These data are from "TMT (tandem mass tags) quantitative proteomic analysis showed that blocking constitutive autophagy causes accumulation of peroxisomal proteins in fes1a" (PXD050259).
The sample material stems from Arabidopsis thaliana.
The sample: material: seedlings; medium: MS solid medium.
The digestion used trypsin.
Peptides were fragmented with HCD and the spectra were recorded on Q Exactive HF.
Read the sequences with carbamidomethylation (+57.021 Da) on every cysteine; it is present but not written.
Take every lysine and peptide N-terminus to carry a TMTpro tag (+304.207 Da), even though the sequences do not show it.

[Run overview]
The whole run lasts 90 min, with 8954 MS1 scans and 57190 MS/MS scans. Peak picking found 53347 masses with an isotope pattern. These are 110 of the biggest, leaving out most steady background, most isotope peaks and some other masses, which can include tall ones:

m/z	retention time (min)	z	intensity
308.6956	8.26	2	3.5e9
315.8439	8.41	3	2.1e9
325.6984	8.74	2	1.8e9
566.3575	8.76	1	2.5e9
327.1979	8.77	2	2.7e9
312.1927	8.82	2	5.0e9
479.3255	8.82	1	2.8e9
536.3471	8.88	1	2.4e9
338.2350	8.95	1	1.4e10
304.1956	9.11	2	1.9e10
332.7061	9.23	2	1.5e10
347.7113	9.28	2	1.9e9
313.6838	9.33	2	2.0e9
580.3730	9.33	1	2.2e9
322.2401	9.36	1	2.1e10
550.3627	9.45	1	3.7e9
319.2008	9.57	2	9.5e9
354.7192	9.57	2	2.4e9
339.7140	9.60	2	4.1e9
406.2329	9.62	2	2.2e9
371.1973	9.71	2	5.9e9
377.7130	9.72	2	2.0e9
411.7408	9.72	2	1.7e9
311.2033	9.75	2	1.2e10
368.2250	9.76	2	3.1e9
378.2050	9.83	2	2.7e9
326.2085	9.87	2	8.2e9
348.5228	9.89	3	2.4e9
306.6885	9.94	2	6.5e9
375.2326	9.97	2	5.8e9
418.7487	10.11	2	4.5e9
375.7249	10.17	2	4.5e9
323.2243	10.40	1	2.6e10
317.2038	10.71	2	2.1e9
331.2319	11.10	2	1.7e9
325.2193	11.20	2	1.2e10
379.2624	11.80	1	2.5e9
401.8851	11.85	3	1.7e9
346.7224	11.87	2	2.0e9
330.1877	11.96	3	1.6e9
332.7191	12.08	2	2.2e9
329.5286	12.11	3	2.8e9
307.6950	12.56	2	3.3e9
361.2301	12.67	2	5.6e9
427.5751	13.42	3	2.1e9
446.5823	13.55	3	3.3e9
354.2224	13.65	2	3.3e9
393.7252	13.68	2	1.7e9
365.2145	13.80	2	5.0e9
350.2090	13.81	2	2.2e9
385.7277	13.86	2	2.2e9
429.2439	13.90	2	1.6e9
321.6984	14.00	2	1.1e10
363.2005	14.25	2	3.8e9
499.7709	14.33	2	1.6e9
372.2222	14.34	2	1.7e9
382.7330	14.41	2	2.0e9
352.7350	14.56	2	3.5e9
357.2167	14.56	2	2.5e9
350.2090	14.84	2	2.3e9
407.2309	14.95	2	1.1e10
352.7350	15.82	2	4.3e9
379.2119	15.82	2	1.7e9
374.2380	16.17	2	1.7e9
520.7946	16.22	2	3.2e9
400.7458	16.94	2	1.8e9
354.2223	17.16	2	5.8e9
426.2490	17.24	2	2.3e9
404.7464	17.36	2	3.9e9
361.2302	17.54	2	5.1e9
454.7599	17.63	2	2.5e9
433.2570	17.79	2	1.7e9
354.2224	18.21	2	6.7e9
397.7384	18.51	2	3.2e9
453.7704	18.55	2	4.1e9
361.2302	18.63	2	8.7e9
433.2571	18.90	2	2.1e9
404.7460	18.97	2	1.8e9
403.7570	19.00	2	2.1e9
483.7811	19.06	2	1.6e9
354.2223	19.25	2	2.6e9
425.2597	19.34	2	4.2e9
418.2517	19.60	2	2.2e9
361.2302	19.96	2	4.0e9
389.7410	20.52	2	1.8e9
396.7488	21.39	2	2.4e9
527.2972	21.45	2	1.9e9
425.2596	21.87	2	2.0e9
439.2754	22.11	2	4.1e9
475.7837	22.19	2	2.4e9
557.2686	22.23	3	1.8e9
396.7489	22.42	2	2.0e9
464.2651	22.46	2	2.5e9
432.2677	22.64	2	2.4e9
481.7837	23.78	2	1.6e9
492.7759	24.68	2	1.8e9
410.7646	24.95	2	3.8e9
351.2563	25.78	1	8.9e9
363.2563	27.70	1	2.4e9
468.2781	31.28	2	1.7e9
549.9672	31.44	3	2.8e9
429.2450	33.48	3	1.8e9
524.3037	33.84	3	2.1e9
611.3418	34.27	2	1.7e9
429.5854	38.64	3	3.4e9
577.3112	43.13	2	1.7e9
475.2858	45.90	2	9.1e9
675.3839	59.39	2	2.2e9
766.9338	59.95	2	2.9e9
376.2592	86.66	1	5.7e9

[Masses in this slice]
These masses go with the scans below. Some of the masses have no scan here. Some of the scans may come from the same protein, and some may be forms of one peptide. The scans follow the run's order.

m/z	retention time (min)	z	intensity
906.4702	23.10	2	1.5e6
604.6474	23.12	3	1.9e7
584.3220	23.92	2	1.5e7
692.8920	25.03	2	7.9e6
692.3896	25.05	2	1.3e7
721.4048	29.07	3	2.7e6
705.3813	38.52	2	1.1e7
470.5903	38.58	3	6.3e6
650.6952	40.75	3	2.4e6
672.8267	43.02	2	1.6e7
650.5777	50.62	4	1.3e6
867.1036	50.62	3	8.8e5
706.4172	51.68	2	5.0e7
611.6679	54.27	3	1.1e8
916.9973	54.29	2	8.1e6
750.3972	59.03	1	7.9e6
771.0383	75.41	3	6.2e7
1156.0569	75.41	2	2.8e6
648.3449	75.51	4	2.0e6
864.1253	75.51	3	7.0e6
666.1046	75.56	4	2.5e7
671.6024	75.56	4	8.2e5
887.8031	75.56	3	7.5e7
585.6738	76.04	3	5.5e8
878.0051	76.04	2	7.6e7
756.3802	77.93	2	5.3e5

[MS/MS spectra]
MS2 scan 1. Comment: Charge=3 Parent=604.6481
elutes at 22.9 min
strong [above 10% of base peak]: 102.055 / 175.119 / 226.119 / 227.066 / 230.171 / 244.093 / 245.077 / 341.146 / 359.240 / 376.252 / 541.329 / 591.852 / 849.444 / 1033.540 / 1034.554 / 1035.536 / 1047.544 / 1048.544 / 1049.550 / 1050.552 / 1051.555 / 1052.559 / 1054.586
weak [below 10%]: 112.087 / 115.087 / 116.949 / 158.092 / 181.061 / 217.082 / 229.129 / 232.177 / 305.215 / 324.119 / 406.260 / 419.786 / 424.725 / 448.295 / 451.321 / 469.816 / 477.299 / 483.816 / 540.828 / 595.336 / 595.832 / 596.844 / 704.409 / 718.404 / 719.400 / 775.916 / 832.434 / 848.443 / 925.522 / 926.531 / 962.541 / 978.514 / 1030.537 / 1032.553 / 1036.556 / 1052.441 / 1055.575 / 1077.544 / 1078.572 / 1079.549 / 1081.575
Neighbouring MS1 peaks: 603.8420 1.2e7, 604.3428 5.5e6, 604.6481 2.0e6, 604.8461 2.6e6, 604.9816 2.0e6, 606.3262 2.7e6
Hits: {"TKGADEPQDEN": "90%"}
Peak labels: 102.055: imm E, 244.093: y2-H2O, 245.077: y2-NH3, 305.215: intact tag, 406.260: b1, 419.786: b2(2+), 448.295: b3(2+), 483.816: b4(2+), 541.329: b5(2+), 596.844: b6-H2O(2+), 718.404: b8(2+), 775.916: b9(2+)

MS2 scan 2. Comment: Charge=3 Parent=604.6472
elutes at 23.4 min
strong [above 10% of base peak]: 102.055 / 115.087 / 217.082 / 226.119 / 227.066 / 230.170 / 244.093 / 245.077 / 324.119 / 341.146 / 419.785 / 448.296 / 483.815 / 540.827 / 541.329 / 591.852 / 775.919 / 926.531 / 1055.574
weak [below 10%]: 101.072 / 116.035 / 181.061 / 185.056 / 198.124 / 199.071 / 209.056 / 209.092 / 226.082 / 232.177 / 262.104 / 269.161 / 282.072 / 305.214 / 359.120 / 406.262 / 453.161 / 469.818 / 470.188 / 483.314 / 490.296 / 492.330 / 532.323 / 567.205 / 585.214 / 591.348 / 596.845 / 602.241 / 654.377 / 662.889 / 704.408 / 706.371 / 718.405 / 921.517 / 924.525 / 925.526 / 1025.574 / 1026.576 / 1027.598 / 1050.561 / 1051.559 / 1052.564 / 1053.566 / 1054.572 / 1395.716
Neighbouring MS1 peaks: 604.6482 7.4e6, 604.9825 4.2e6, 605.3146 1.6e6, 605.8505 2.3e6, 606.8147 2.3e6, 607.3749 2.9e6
Same precursor as scan 1. Shared peaks include scan 1's b1, b2(2+), b3(2+), b4(2+), b5(2+), b8(2+) and b9(2+).
Hits: {"TKGADEPQDEN": "99%"}
Peak labels: 101.072: imm Q, 102.055: imm E, 116.035: y1-NH3, 244.093: y2-H2O, 245.077: y2-NH3, 262.104: y2, 305.214: intact tag, 341.146: PQD internal, 359.120: y3-H2O, 406.262: b1, 419.785: b2(2+), 448.296: b3(2+), 470.188: DEPQ internal, 483.815: b4(2+), 532.323: b5-H2O(2+), 541.329: b5(2+), 585.214: y5-NH3, 596.845: b6-H2O(2+), 602.241: y5, 654.377: b7(2+), 718.405: b8(2+), 775.919: b9(2+)

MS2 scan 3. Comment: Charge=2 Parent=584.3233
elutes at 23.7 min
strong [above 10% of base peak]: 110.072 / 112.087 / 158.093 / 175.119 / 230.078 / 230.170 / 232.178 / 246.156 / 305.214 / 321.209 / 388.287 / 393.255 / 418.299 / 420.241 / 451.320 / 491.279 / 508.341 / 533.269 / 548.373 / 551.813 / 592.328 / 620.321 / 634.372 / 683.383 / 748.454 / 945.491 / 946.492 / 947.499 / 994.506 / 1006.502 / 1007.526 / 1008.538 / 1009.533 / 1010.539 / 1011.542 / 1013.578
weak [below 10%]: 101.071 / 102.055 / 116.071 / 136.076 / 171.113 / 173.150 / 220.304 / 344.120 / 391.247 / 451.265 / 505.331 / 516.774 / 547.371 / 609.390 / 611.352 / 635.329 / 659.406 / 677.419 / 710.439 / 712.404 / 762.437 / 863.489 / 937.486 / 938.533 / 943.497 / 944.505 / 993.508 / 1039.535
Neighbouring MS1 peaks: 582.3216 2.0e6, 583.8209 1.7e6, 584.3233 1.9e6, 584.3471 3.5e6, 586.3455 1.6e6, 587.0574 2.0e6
Hits: {"LSEQTER as its M+1 isotope": "75%"}
Peak labels: 101.071: imm Q, 102.055: imm E, 112.087: imm R-NH3, 158.093: y1-NH3, 175.119: y1, 305.214: intact tag, 418.299: b1, 505.331: b2, 533.269: y4, 634.372: b3, 762.437: b4, 863.489: b5

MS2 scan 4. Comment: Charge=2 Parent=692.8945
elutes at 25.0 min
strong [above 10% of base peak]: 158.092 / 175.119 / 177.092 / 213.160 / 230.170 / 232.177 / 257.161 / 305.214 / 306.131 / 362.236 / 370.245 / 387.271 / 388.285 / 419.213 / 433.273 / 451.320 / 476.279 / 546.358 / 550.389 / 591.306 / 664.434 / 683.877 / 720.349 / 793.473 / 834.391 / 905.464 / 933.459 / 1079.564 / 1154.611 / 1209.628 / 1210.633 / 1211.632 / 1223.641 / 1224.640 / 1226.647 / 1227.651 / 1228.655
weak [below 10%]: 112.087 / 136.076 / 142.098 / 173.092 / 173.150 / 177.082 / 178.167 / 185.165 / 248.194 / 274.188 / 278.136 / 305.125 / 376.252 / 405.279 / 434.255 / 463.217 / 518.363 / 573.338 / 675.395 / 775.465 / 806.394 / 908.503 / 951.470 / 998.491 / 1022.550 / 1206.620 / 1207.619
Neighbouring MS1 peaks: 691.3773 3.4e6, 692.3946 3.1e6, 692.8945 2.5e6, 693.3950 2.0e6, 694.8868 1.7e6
Hits: {"GNDENVK as its M+1 isotope": "99%"}
Peak labels: 305.214: intact tag, 362.236: b1, 451.320: y1, 476.279: b2, 550.389: y2, 591.306: b3, 664.434: y3, 683.877: p-NH3(2+), 720.349: b4, 775.465: y4-H2O, 793.473: y4, 806.394: a5, 834.391: b5, 905.464: a6, 908.503: y5, 933.459: b6, 1022.550: y6

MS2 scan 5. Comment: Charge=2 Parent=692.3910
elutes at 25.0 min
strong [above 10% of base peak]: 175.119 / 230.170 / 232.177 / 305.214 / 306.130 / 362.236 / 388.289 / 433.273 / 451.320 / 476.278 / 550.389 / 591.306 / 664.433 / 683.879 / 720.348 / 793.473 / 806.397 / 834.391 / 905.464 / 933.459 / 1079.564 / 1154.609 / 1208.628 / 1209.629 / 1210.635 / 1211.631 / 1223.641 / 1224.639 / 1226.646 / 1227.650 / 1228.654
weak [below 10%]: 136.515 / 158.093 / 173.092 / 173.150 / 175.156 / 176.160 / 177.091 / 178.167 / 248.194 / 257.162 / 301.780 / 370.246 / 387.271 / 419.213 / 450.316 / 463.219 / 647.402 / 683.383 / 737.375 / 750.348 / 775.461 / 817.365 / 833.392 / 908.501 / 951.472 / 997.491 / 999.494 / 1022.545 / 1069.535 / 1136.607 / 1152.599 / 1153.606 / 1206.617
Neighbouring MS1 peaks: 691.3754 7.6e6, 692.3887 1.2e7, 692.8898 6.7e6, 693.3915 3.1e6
Hits: {"GNDENVK": "99%"}
Peak labels: 305.214: intact tag, 362.236: b1, 451.320: y1, 476.278: b2, 550.389: y2, 591.306: b3, 647.402: y3-NH3, 664.433: y3, 683.383: p-H2O(2+), 683.879: p-NH3(2+), 720.348: b4, 775.461: y4-H2O, 793.473: y4, 806.397: a5, 817.365: b5-NH3, 834.391: b5, 905.464: a6, 908.501: y5, 933.459: b6, 1022.545: y6

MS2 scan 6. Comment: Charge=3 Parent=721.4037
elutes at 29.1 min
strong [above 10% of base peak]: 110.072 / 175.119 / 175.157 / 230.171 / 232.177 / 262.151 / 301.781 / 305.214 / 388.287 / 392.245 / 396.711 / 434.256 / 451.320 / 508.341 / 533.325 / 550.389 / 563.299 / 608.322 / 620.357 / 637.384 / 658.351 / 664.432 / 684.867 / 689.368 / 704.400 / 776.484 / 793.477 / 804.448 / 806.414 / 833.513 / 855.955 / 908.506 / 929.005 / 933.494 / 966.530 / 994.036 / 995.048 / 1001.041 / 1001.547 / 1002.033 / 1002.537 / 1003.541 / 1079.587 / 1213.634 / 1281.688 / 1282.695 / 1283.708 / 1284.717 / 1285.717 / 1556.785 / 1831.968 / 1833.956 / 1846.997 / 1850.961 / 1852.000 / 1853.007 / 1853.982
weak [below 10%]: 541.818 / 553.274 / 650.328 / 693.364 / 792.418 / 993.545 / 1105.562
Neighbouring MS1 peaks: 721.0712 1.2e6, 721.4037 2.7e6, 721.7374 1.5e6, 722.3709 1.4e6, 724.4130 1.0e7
Hits: {"EESKGNDENVK as its M+1 isotope": "99%"}
Peak labels: 305.214: intact tag, 434.256: b1, 451.320: y1, 541.818: b4(2+), 550.389: y2, 563.299: b2, 650.328: b3, 664.432: y3, 684.867: b7(2+), 793.477: y4, 806.414: b9(2+), 855.955: b10(2+), 908.506: y5

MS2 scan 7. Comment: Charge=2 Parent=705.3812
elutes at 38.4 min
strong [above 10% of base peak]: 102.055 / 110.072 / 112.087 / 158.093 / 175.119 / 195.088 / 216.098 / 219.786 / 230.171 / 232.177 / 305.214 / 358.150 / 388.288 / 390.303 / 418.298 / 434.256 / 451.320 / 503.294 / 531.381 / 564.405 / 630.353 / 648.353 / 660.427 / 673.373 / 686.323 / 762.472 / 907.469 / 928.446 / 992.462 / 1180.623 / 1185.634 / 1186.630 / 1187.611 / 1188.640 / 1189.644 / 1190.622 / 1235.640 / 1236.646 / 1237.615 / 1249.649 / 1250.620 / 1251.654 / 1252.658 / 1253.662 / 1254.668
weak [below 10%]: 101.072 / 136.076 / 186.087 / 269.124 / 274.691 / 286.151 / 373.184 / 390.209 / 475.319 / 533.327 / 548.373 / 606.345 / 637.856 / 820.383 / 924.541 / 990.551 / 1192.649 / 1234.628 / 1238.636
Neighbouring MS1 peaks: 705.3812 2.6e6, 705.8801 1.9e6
Hits: {"LTADSDISQR": "99%"}
Peak labels: 101.072: imm Q, 112.087: imm R-NH3, 158.093: y1-NH3, 175.119: y1, 286.151: y2-NH3, 305.214: intact tag, 373.184: y3-NH3, 390.209: y3, 390.303: a1, 418.298: b1, 503.294: y4, 820.383: y7, 907.469: b6, 992.462: y9, 1235.640: b9, 1236.646: b9 iso1

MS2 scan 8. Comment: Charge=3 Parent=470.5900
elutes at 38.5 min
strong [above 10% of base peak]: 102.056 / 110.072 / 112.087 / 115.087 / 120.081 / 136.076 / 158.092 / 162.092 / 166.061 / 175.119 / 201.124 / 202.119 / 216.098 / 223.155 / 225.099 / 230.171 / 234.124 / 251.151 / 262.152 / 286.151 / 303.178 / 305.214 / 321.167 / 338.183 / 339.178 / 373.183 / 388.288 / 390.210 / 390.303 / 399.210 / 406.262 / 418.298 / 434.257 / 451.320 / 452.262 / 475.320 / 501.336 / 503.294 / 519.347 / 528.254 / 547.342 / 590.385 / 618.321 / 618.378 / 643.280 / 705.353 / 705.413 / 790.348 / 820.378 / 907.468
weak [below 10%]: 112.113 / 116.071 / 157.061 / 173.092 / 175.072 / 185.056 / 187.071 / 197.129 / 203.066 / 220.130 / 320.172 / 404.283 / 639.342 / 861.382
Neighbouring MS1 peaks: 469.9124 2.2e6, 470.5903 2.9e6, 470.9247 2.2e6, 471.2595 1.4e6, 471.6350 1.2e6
The same neutral mass as scan 7, in a different charge state and at about the same time. Recurring here: scan 7's b1, b6, y1, y3, y4 and y7.
Hits: {"LTADSDISQR": "99%"}
Peak labels: 112.087: imm R-NH3, 158.092: y1-NH3, 175.119: y1, 286.151: y2-NH3, 303.178: y2, 305.214: intact tag, 373.183: y3-NH3, 390.210: y3, 390.303: a1, 418.298: b1, 501.336: b2-H2O, 503.294: y4, 519.347: b2, 590.385: b3, 618.321: y5, 705.353: y6, 705.413: b4, 820.378: y7, 907.468: b6

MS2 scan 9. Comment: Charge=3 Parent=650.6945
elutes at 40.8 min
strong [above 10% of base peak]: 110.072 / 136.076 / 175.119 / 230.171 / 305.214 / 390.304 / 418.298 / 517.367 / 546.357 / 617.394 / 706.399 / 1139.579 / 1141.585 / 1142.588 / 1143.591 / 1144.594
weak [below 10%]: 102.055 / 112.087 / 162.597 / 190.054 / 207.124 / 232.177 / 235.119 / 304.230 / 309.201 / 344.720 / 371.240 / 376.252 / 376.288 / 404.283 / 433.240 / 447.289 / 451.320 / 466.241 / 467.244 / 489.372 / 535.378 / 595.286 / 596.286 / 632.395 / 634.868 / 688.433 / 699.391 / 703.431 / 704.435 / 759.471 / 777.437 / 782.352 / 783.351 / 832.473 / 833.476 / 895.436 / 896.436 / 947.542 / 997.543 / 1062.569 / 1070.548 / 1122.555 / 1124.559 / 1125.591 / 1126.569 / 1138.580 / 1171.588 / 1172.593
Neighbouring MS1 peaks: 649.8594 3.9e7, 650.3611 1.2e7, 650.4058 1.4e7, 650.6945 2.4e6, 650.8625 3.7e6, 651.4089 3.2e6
Hits: {"AAVAAAEN[+0.9840]GLAPTHPVR": "99%"}
Peak labels: 102.055: imm E, 110.072: imm H, 112.087: imm R-NH3, 175.119: y1, 305.214: intact tag, 371.240: y3, 376.252: b1, 447.289: b2, 546.357: b3, 617.394: b4, 688.433: b5, 706.399: y6, 759.471: b6, 777.437: y7, 947.542: y9, 1062.569: y10

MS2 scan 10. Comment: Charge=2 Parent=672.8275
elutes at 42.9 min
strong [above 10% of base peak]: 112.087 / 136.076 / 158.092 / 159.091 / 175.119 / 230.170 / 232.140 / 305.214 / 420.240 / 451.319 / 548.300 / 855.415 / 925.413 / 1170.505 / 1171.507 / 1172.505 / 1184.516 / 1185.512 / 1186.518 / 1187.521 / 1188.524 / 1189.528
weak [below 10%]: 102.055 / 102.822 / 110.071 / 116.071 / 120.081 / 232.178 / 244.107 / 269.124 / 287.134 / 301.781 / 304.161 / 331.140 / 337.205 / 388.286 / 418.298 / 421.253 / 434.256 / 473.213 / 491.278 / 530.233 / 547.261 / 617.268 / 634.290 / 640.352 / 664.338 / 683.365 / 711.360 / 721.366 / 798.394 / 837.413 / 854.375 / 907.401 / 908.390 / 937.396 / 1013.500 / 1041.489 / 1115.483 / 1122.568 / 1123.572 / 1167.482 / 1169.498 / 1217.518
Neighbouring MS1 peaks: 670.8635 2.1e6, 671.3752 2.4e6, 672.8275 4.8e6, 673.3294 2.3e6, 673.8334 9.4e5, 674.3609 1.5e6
Hits: {"DAGYSGWER": "99%"}
Peak labels: 102.055: imm E, 112.087: imm R-NH3, 136.076: imm Y, 158.092: y1-NH3, 159.091: imm W, 175.119: y1, 244.107: GW internal, 287.134: y2-NH3, 304.161: y2, 305.214: intact tag, 331.140: SGW internal, 420.240: b1, 473.213: y3-NH3, 491.278: b2, 530.233: y4-NH3, 547.261: y4, 548.300: b3, 617.268: y5-NH3, 634.290: y5, 683.365: a4, 711.360: b4, 798.394: b5, 837.413: b6-H2O, 854.375: y7, 855.415: b6, 907.401: y8-H2O, 908.390: y8-NH3, 925.413: y8, 1013.500: a7, 1041.489: b7

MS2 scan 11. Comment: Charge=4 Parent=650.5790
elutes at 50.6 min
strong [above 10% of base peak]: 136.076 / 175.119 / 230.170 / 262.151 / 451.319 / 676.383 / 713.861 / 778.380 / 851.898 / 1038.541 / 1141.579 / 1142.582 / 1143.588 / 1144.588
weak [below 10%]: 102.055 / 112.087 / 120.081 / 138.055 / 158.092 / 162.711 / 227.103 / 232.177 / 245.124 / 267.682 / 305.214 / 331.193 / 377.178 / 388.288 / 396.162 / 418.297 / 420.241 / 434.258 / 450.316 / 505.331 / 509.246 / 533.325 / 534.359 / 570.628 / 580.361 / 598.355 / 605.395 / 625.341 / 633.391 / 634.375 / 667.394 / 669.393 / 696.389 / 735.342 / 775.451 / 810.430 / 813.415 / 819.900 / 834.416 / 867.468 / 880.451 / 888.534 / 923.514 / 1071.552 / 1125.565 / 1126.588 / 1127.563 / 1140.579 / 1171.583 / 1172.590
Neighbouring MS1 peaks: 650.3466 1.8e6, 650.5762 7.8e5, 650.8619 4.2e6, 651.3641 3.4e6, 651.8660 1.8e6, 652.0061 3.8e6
Hits: {"LSEQTERYDEM[+15.9949]VEAM[+15.9949]K": "99%"}
Peak labels: 102.055: imm E, 112.087: imm R-NH3, 136.076: imm Y, 305.214: intact tag, 418.297: b1, 451.319: y1, 505.331: b2, 534.359: y2-CH4SO, 598.355: y2, 605.395: y3-CH4SO, 634.375: b3, 669.393: y3, 713.861: b9(2+), 778.380: b10(2+), 851.898: b11(2+)

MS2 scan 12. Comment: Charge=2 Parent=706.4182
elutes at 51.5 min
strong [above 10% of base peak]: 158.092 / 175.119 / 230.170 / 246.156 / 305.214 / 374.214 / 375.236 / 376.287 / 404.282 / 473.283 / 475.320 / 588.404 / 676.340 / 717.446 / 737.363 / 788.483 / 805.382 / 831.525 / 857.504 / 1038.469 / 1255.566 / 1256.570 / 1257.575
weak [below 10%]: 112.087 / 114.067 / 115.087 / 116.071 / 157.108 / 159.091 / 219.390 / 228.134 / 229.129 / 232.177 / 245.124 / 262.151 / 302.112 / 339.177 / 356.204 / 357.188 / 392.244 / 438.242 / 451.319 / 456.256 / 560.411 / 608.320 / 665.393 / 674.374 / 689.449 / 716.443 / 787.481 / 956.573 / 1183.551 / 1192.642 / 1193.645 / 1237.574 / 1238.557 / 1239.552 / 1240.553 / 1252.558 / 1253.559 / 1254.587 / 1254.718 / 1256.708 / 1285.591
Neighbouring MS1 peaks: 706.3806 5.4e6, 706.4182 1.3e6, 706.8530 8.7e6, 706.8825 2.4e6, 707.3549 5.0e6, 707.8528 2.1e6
Hits: unknown
Part of the spectrum fits: STDEWDLSR/2 at m/z 706.85, with 175.119: y1, 262.151: y2, 375.236: y3, 608.320: b3, 676.340: y5, 737.363: b4, 805.382: y6, 1038.469: b6

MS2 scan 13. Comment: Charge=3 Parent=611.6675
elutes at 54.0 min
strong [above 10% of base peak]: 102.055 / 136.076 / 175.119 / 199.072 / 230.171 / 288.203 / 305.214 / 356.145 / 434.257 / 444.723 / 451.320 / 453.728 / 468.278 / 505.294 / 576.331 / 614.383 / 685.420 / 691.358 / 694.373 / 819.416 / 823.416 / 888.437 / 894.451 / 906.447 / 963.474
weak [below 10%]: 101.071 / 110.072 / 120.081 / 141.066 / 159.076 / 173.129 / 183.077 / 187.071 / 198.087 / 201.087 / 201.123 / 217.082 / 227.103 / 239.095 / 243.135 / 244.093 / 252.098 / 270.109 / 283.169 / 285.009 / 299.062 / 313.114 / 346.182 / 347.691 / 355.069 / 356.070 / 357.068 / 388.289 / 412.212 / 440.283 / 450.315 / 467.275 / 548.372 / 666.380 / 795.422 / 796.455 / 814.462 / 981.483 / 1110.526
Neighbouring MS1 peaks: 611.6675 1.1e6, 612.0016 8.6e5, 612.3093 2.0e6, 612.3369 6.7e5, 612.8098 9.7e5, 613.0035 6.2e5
Hits: {"EAADQSLEAYK": "99%"}
Peak labels: 101.071: imm Q, 102.055: imm E, 136.076: imm Y, 305.214: intact tag, 434.257: b1, 451.320: y1, 505.294: b2, 576.331: b3, 614.383: y2, 685.420: y3, 691.358: b4, 796.455: y4-H2O, 814.462: y4, 819.416: b5, 888.437: b6-H2O, 906.447: b6

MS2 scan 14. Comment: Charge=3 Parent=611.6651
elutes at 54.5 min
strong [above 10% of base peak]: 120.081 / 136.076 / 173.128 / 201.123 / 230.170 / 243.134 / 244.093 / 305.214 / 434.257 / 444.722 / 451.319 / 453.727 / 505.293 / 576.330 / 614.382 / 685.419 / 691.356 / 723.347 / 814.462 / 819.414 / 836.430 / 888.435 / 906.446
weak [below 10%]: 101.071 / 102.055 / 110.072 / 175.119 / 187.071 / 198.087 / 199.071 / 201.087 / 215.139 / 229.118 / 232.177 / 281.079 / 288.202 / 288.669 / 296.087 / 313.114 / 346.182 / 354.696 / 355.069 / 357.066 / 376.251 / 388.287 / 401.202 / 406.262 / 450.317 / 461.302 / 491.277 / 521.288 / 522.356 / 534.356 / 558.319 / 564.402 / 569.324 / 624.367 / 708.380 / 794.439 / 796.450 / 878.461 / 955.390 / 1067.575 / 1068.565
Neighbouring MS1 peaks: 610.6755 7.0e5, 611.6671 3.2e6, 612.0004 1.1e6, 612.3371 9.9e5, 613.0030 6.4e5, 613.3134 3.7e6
Same precursor as scan 13. Recurring here: scan 13's b3, b4, b5, b6, y1, y2, y3 and y4.
Hits: {"EAADQSLEAYK": "99%"}
Peak labels: 101.071: imm Q, 102.055: imm E, 136.076: imm Y, 173.128: SL-CO internal, 187.071: AD internal, 201.087: EA internal, 201.123: SL internal, 215.139: LE-CO internal, 243.134: LE internal, 244.093: DQ internal, 305.214: intact tag, 401.202: SLEA internal, 406.262: a1, 434.257: b1, 451.319: y1, 505.293: b2, 558.319: b3-H2O, 576.330: b3, 614.382: y2, 685.419: y3, 691.356: b4, 796.450: y4-H2O, 814.462: y4, 819.414: b5, 888.435: b6-H2O, 906.446: b6

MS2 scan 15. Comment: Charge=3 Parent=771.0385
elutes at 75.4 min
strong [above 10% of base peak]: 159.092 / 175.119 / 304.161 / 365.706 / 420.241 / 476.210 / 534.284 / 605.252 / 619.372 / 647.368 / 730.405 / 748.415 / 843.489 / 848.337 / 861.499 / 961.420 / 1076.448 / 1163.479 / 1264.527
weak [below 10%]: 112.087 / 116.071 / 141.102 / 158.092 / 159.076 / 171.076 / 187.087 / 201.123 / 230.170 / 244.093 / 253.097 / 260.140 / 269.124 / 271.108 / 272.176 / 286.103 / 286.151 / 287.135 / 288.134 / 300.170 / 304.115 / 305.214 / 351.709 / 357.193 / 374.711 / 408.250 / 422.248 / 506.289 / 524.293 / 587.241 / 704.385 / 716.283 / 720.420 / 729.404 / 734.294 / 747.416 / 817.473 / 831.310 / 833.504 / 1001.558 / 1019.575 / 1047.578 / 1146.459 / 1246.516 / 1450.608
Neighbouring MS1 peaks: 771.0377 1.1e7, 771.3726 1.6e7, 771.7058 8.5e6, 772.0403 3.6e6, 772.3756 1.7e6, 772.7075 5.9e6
Hits: {"DNLTLWTSDLNEEGDER": "99%"}
Peak labels: 112.087: imm R-NH3, 158.092: y1-NH3, 159.092: imm W, 175.119: y1, 244.093: NE internal, 260.140: WT-CO internal, 272.176: LW-CO internal, 286.103: TSD-H2O internal, 286.151: y2-H2O, 287.135: y2-NH3, 288.134: WT internal, 300.170: LW internal, 304.115: TSD internal, 304.161: y2, 305.214: intact tag, 420.241: b1, 476.210: y4, 506.289: a2, 534.284: b2, 587.241: y5-H2O, 605.252: y5, 619.372: a3, 647.368: b3, 716.283: y6-H2O, 720.420: a4, 730.405: b4-H2O, 734.294: y6, 748.415: b4, 831.310: y7-NH3, 833.504: a5, 843.489: b5-H2O, 848.337: y7, 861.499: b5, 961.420: y8, 1047.578: b6, 1076.448: y9, 1146.459: y10-NH3, 1163.479: y10, 1246.516: y11-H2O, 1264.527: y11, 1450.608: y12

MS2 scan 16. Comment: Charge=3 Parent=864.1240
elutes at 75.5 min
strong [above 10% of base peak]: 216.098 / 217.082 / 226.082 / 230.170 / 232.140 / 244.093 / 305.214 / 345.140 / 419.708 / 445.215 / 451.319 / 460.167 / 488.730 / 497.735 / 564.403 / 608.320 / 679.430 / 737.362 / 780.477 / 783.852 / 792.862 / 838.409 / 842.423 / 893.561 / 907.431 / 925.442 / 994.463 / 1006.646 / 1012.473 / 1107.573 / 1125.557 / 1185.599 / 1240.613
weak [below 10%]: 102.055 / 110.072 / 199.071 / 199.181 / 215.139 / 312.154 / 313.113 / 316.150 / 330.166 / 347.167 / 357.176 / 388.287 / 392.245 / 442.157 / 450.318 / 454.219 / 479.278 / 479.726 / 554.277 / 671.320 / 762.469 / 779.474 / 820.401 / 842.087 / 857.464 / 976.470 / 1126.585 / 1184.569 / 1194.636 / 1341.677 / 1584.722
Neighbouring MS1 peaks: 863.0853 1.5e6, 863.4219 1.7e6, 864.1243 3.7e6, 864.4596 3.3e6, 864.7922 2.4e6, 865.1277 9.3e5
Hits: {"SSEETSSIDTNELITDLK": "99%"}
Peak labels: 102.055: imm E, 199.071: SE-H2O internal, 215.139: IT internal, 216.098: TN internal, 217.082: SE internal, 226.082: NE-H2O internal, 244.093: NE internal, 305.214: intact tag, 312.154: IDT-H2O internal, 316.150: SID internal, 330.166: IDT internal, 345.140: TNE internal, 357.176: NEL internal, 392.245: b1, 451.319: y1, 460.167: DTNE internal, 479.278: b2, 564.403: y2, 608.320: b3, 679.430: y3, 737.362: b4, 762.469: y4-H2O, 780.477: y4, 820.401: b5-H2O, 838.409: b5, 893.561: y5, 907.431: b6-H2O, 925.442: b6, 994.463: b7-H2O, 1006.646: y6, 1012.473: b7, 1125.557: b8, 1584.722: b12

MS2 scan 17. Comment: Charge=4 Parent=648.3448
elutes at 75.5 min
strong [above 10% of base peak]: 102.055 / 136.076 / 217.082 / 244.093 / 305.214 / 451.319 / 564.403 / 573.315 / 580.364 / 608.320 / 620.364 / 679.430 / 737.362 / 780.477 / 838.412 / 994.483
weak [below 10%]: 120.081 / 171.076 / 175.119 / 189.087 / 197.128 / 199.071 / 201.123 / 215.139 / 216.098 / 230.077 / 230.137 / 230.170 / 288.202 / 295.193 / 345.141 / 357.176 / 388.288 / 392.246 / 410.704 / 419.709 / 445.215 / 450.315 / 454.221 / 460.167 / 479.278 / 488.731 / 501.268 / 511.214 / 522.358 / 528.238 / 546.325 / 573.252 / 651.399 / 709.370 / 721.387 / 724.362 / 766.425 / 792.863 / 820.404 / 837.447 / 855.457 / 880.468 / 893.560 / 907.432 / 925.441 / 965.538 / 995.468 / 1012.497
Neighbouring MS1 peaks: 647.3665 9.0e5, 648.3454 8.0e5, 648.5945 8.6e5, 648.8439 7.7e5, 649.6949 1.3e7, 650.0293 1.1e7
Same neutral mass as scan 16, in a different charge state and at about the same time. The peaks in common include scan 16's b4, b5, b6, y1, y2, y3, y4 and y5.
Hits: {"SSEETSSIDTNELITDLK": "99%"}
Peak labels: 102.055: imm E, 171.076: TS-H2O internal, 189.087: TS internal, 197.128: IT-H2O internal, 199.071: SE-H2O internal, 201.123: SI internal, 215.139: IT internal, 216.098: TN internal, 217.082: SE internal, 244.093: NE internal, 305.214: intact tag, 345.141: TNE internal, 357.176: NEL internal, 392.246: b1, 451.319: y1, 460.167: DTNE internal, 479.278: b2, 564.403: y2, 608.320: b3, 679.430: y3, 709.370: a4, 737.362: b4, 780.477: y4, 820.404: b5-H2O, 838.412: b5, 893.560: y5, 907.432: b6-H2O, 925.441: b6

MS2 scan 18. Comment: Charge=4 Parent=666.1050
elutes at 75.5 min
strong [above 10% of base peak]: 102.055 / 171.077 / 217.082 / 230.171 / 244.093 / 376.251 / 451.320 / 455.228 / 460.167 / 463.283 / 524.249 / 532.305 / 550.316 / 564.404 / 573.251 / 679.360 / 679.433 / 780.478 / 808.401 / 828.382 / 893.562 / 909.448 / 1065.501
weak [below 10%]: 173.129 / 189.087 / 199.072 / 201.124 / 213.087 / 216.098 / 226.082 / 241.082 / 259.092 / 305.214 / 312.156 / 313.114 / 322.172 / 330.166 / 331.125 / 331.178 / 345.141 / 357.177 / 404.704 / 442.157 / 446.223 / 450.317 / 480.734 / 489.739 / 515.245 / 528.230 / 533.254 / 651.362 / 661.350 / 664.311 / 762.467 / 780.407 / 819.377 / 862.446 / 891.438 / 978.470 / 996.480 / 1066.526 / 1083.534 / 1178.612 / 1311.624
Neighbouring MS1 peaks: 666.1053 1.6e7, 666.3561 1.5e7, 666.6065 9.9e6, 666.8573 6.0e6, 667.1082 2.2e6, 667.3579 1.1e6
Against scan 16, this peptide measures about 71.04 Da heavier. Shared peaks include that scan's y1, y2, y3, y4 and y5. Shifted by that mass: that scan's b1 to 463.283 (b2 here), b2 to 550.316 (b3 here), b3 to 679.360 (b4 here), b4 to 808.401 (b5 here), b5 to 909.448 (b6 here).
Hits: {"ASSEETSSIDTNELITDLK": "99%"}
Peak labels: 102.055: imm E, 171.077: TS-H2O internal, 173.129: SI-CO internal, 189.087: TS internal, 199.072: SE-H2O internal, 201.124: SI internal, 216.098: TN internal, 217.082: SE internal, 226.082: NE-H2O internal, 241.082: EE-H2O internal, 244.093: NE internal, 259.092: EE internal, 305.214: intact tag, 312.156: IDT-H2O internal, 313.114: DTN-H2O internal, 330.166: IDT internal, 331.125: DTN internal, 345.141: TNE internal, 357.177: NEL internal, 376.251: b1, 451.320: y1, 460.167: DTNE internal, 463.283: b2, 532.305: b3-H2O, 550.316: b3, 564.404: y2, 651.362: a4, 661.350: b4-H2O, 679.360: b4, 679.433: y3, 762.467: y4-H2O, 780.407: a5, 780.478: y4, 808.401: b5, 891.438: b6-H2O, 893.562: y5, 909.448: b6, 978.470: b7-H2O, 996.480: b7, 1065.501: b8-H2O, 1311.624: b10

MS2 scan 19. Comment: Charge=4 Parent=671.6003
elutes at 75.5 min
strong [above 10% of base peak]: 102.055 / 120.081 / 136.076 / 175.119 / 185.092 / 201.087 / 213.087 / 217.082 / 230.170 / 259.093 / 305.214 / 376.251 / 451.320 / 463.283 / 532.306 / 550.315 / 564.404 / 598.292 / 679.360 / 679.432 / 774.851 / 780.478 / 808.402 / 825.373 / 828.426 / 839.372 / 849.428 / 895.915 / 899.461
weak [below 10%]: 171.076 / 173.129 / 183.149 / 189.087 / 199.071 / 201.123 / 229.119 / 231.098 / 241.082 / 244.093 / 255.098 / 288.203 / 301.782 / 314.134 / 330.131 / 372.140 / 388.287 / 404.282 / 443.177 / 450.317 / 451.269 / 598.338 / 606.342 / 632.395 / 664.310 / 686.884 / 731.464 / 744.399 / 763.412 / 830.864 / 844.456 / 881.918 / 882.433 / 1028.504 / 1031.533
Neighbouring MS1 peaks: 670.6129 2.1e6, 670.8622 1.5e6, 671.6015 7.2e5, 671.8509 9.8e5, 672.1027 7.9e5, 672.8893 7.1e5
Relative to scan 18, the neutral mass is about 21.98 Da heavier. Recurring here: scan 18's b2, b3, b4, b5, y1, y2, y3 and y4.
Hits: {"ASSEETSSIDTNELITDLK + a sodium ion in place of a proton (+21.982 Da) (site open)": "90%"}
Peak labels: 102.055: imm E, 305.214: intact tag, 376.251: b1, 451.320: y1, 463.283: b2, 532.306: b3-H2O, 550.315: b3, 564.404: y2, 679.360: b4, 679.432: y3, 744.399: y10(2+), 780.478: y4, 808.402: b5, 844.456: y12(2+)

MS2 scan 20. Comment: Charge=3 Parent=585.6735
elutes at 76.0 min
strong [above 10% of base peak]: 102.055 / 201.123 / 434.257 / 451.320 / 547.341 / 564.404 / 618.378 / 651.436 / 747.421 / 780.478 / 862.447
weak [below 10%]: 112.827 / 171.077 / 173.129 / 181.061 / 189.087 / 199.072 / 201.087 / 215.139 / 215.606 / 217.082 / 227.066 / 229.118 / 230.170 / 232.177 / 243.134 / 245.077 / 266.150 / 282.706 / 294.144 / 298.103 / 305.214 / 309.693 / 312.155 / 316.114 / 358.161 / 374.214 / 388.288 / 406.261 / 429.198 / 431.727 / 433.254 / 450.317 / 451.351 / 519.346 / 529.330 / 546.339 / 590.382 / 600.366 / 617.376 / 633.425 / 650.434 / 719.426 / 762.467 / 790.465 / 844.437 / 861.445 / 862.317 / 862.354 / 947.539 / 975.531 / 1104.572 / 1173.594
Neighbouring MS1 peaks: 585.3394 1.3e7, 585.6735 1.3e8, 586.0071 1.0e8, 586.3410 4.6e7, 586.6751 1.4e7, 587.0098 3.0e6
Hits: {"ELAEDIESLK": "99%"}
Peak labels: 102.055: imm E, 173.129: SL-CO internal, 189.087: ES-CO internal, 199.072: ES-H2O internal, 201.087: AE internal, 201.123: SL internal, 215.139: IE-CO internal, 217.082: ES internal, 227.066: ED-H2O internal, 229.118: DI internal, 243.134: IE internal, 245.077: ED internal, 282.706: y2(2+), 298.103: AED-H2O internal, 305.214: intact tag, 316.114: AED internal, 358.161: EDI internal, 406.261: a1, 429.198: LAED internal, 434.257: b1, 451.320: y1, 519.346: a2, 529.330: b2-H2O, 547.341: b2, 564.404: y2, 590.382: a3, 600.366: b3-H2O, 618.378: b3, 633.425: y3-H2O, 651.436: y3, 719.426: a4, 747.421: b4, 762.467: y4-H2O, 780.478: y4, 844.437: b5-H2O, 862.447: b5, 947.539: a6, 975.531: b6, 1104.572: b7, 1173.594: b8-H2O

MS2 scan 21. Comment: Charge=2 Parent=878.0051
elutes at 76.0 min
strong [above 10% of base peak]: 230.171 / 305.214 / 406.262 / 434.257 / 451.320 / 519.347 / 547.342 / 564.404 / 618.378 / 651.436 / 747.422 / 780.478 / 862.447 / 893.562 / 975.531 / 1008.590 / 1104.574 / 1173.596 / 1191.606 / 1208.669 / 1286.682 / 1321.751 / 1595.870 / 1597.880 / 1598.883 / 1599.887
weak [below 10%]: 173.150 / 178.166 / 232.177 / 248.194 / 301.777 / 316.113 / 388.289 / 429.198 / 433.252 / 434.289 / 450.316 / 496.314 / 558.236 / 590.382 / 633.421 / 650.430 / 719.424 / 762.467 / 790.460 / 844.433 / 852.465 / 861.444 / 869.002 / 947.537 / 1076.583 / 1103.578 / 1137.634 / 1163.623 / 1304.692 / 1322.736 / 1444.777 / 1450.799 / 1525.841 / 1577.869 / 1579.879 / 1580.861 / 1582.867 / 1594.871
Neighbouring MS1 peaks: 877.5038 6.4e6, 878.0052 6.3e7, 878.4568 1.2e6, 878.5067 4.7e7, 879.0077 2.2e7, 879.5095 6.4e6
The same neutral mass as scan 20, in a different charge state and at about the same time. Recurring here: that scan's b4, b5, b6, b7, y1, y2, y3 and y4.
Hits: {"ELAEDIESLK": "99%"}
Peak labels: 305.214: intact tag, 316.113: AED internal, 406.262: a1, 429.198: LAED internal, 434.257: b1, 434.289: y1-NH3, 451.320: y1, 519.347: a2, 547.342: b2, 564.404: y2, 590.382: a3, 618.378: b3, 633.421: y3-H2O, 651.436: y3, 719.424: a4, 747.422: b4, 762.467: y4-H2O, 780.478: y4, 844.433: b5-H2O, 862.447: b5, 869.002: p-H2O(2+), 893.562: y5, 947.537: a6, 975.531: b6, 1008.590: y6, 1076.583: a7, 1104.574: b7, 1137.634: y7, 1173.596: b8-H2O, 1191.606: b8, 1208.669: y8, 1286.682: b9-H2O, 1304.692: b9, 1321.751: y9

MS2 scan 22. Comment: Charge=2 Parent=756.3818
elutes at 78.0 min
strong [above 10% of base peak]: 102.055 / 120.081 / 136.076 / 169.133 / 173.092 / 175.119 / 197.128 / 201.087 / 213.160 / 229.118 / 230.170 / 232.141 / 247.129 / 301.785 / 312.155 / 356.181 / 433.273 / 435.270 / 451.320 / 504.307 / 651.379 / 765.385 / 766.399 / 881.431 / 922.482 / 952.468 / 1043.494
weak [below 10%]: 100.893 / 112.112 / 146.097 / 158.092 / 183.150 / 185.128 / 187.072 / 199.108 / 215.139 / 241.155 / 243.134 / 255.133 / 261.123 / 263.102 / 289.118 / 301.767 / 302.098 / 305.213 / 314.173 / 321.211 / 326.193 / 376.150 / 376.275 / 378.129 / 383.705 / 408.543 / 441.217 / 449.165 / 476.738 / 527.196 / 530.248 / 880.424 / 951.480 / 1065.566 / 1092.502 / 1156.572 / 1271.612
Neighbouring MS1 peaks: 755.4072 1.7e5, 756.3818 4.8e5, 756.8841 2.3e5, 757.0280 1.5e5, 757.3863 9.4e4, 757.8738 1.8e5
Hits: {"QAFDDAIAELD": "99%"}
Peak labels: 102.055: imm E, 120.081: imm F, 229.118: y2-H2O, 247.129: y2, 302.098: DDA internal, 305.213: intact tag, 314.173: IAE internal, 378.129: FDD internal, 433.273: b1, 449.165: AFDD internal, 504.307: b2, 651.379: b3, 766.399: b4, 881.431: b5, 952.468: b6

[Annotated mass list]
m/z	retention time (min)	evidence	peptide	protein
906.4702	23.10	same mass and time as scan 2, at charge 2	TKGADEPQDEN	GRF10
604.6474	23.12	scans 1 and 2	TKGADEPQDEN	GRF10
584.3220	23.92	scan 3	LSEQTER as its M+1 isotope (uncertain)	GRF10, if the peptide is right
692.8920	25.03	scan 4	GNDENVK as its M+1 isotope	GRF10
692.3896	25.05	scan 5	GNDENVK	GRF10
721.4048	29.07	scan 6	EESKGNDENVK as its M+1 isotope	GRF10
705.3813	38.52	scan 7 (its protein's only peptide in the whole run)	LTADSDISQR	UBA2C (rests on one peptide)
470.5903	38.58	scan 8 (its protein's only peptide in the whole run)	LTADSDISQR	UBA2C (rests on one peptide)
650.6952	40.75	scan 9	AAVAAAEN[+0.9840]GLAPTHPVR	GRF10
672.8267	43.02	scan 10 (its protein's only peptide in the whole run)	DAGYSGWER	hypothetical protein (A0A7G2F1H0) (rests on one peptide)
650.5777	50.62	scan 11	LSEQTERYDEM[+15.9949]VEAM[+15.9949]K	GRF10
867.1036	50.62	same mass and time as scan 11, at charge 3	LSEQTERYDEM[+15.9949]VEAM[+15.9949]K	GRF10
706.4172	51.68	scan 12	unassigned	-
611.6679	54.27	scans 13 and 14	EAADQSLEAYK	GRF10
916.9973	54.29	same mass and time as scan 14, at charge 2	EAADQSLEAYK	GRF10
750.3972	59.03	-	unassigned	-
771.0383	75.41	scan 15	DNLTLWTSDLNEEGDER	GRF10
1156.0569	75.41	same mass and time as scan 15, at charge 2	DNLTLWTSDLNEEGDER	GRF10
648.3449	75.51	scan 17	SSEETSSIDTNELITDLK	CURT1A
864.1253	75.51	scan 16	SSEETSSIDTNELITDLK	CURT1A
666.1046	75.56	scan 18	ASSEETSSIDTNELITDLK	CURT1A
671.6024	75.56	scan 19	ASSEETSSIDTNELITDLK and a sodium ion in place of a proton (+21.982 Da), position not fixed by the fragments	CURT1A
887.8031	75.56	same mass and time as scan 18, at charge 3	ASSEETSSIDTNELITDLK	CURT1A
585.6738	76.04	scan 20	ELAEDIESLK	CURT1A
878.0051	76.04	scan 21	ELAEDIESLK	CURT1A
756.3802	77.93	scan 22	QAFDDAIAELD	GRF10 (or a close relative)

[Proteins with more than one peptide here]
- Scans 1, 2, 4, 5, 6, 9, 11, 13, 14, 15 and 22: 8 peptides of 14-3-3-like protein GF14 epsilon (GRF10, P48347). These scans cover residues 14-29, 71-81, 144-171, 198-208 and 227-254 of its 254 residues. 1 of the peptides could also come from a close relative. Scan 3 may belong here too.
- Scans 16, 17, 18, 19, 20 and 21: 3 peptides of Protein CURVATURE THYLAKOID 1A, chloroplastic (CURT1A, O04616). These scans cover residues 63-81 and 148-157 of its 164 residues.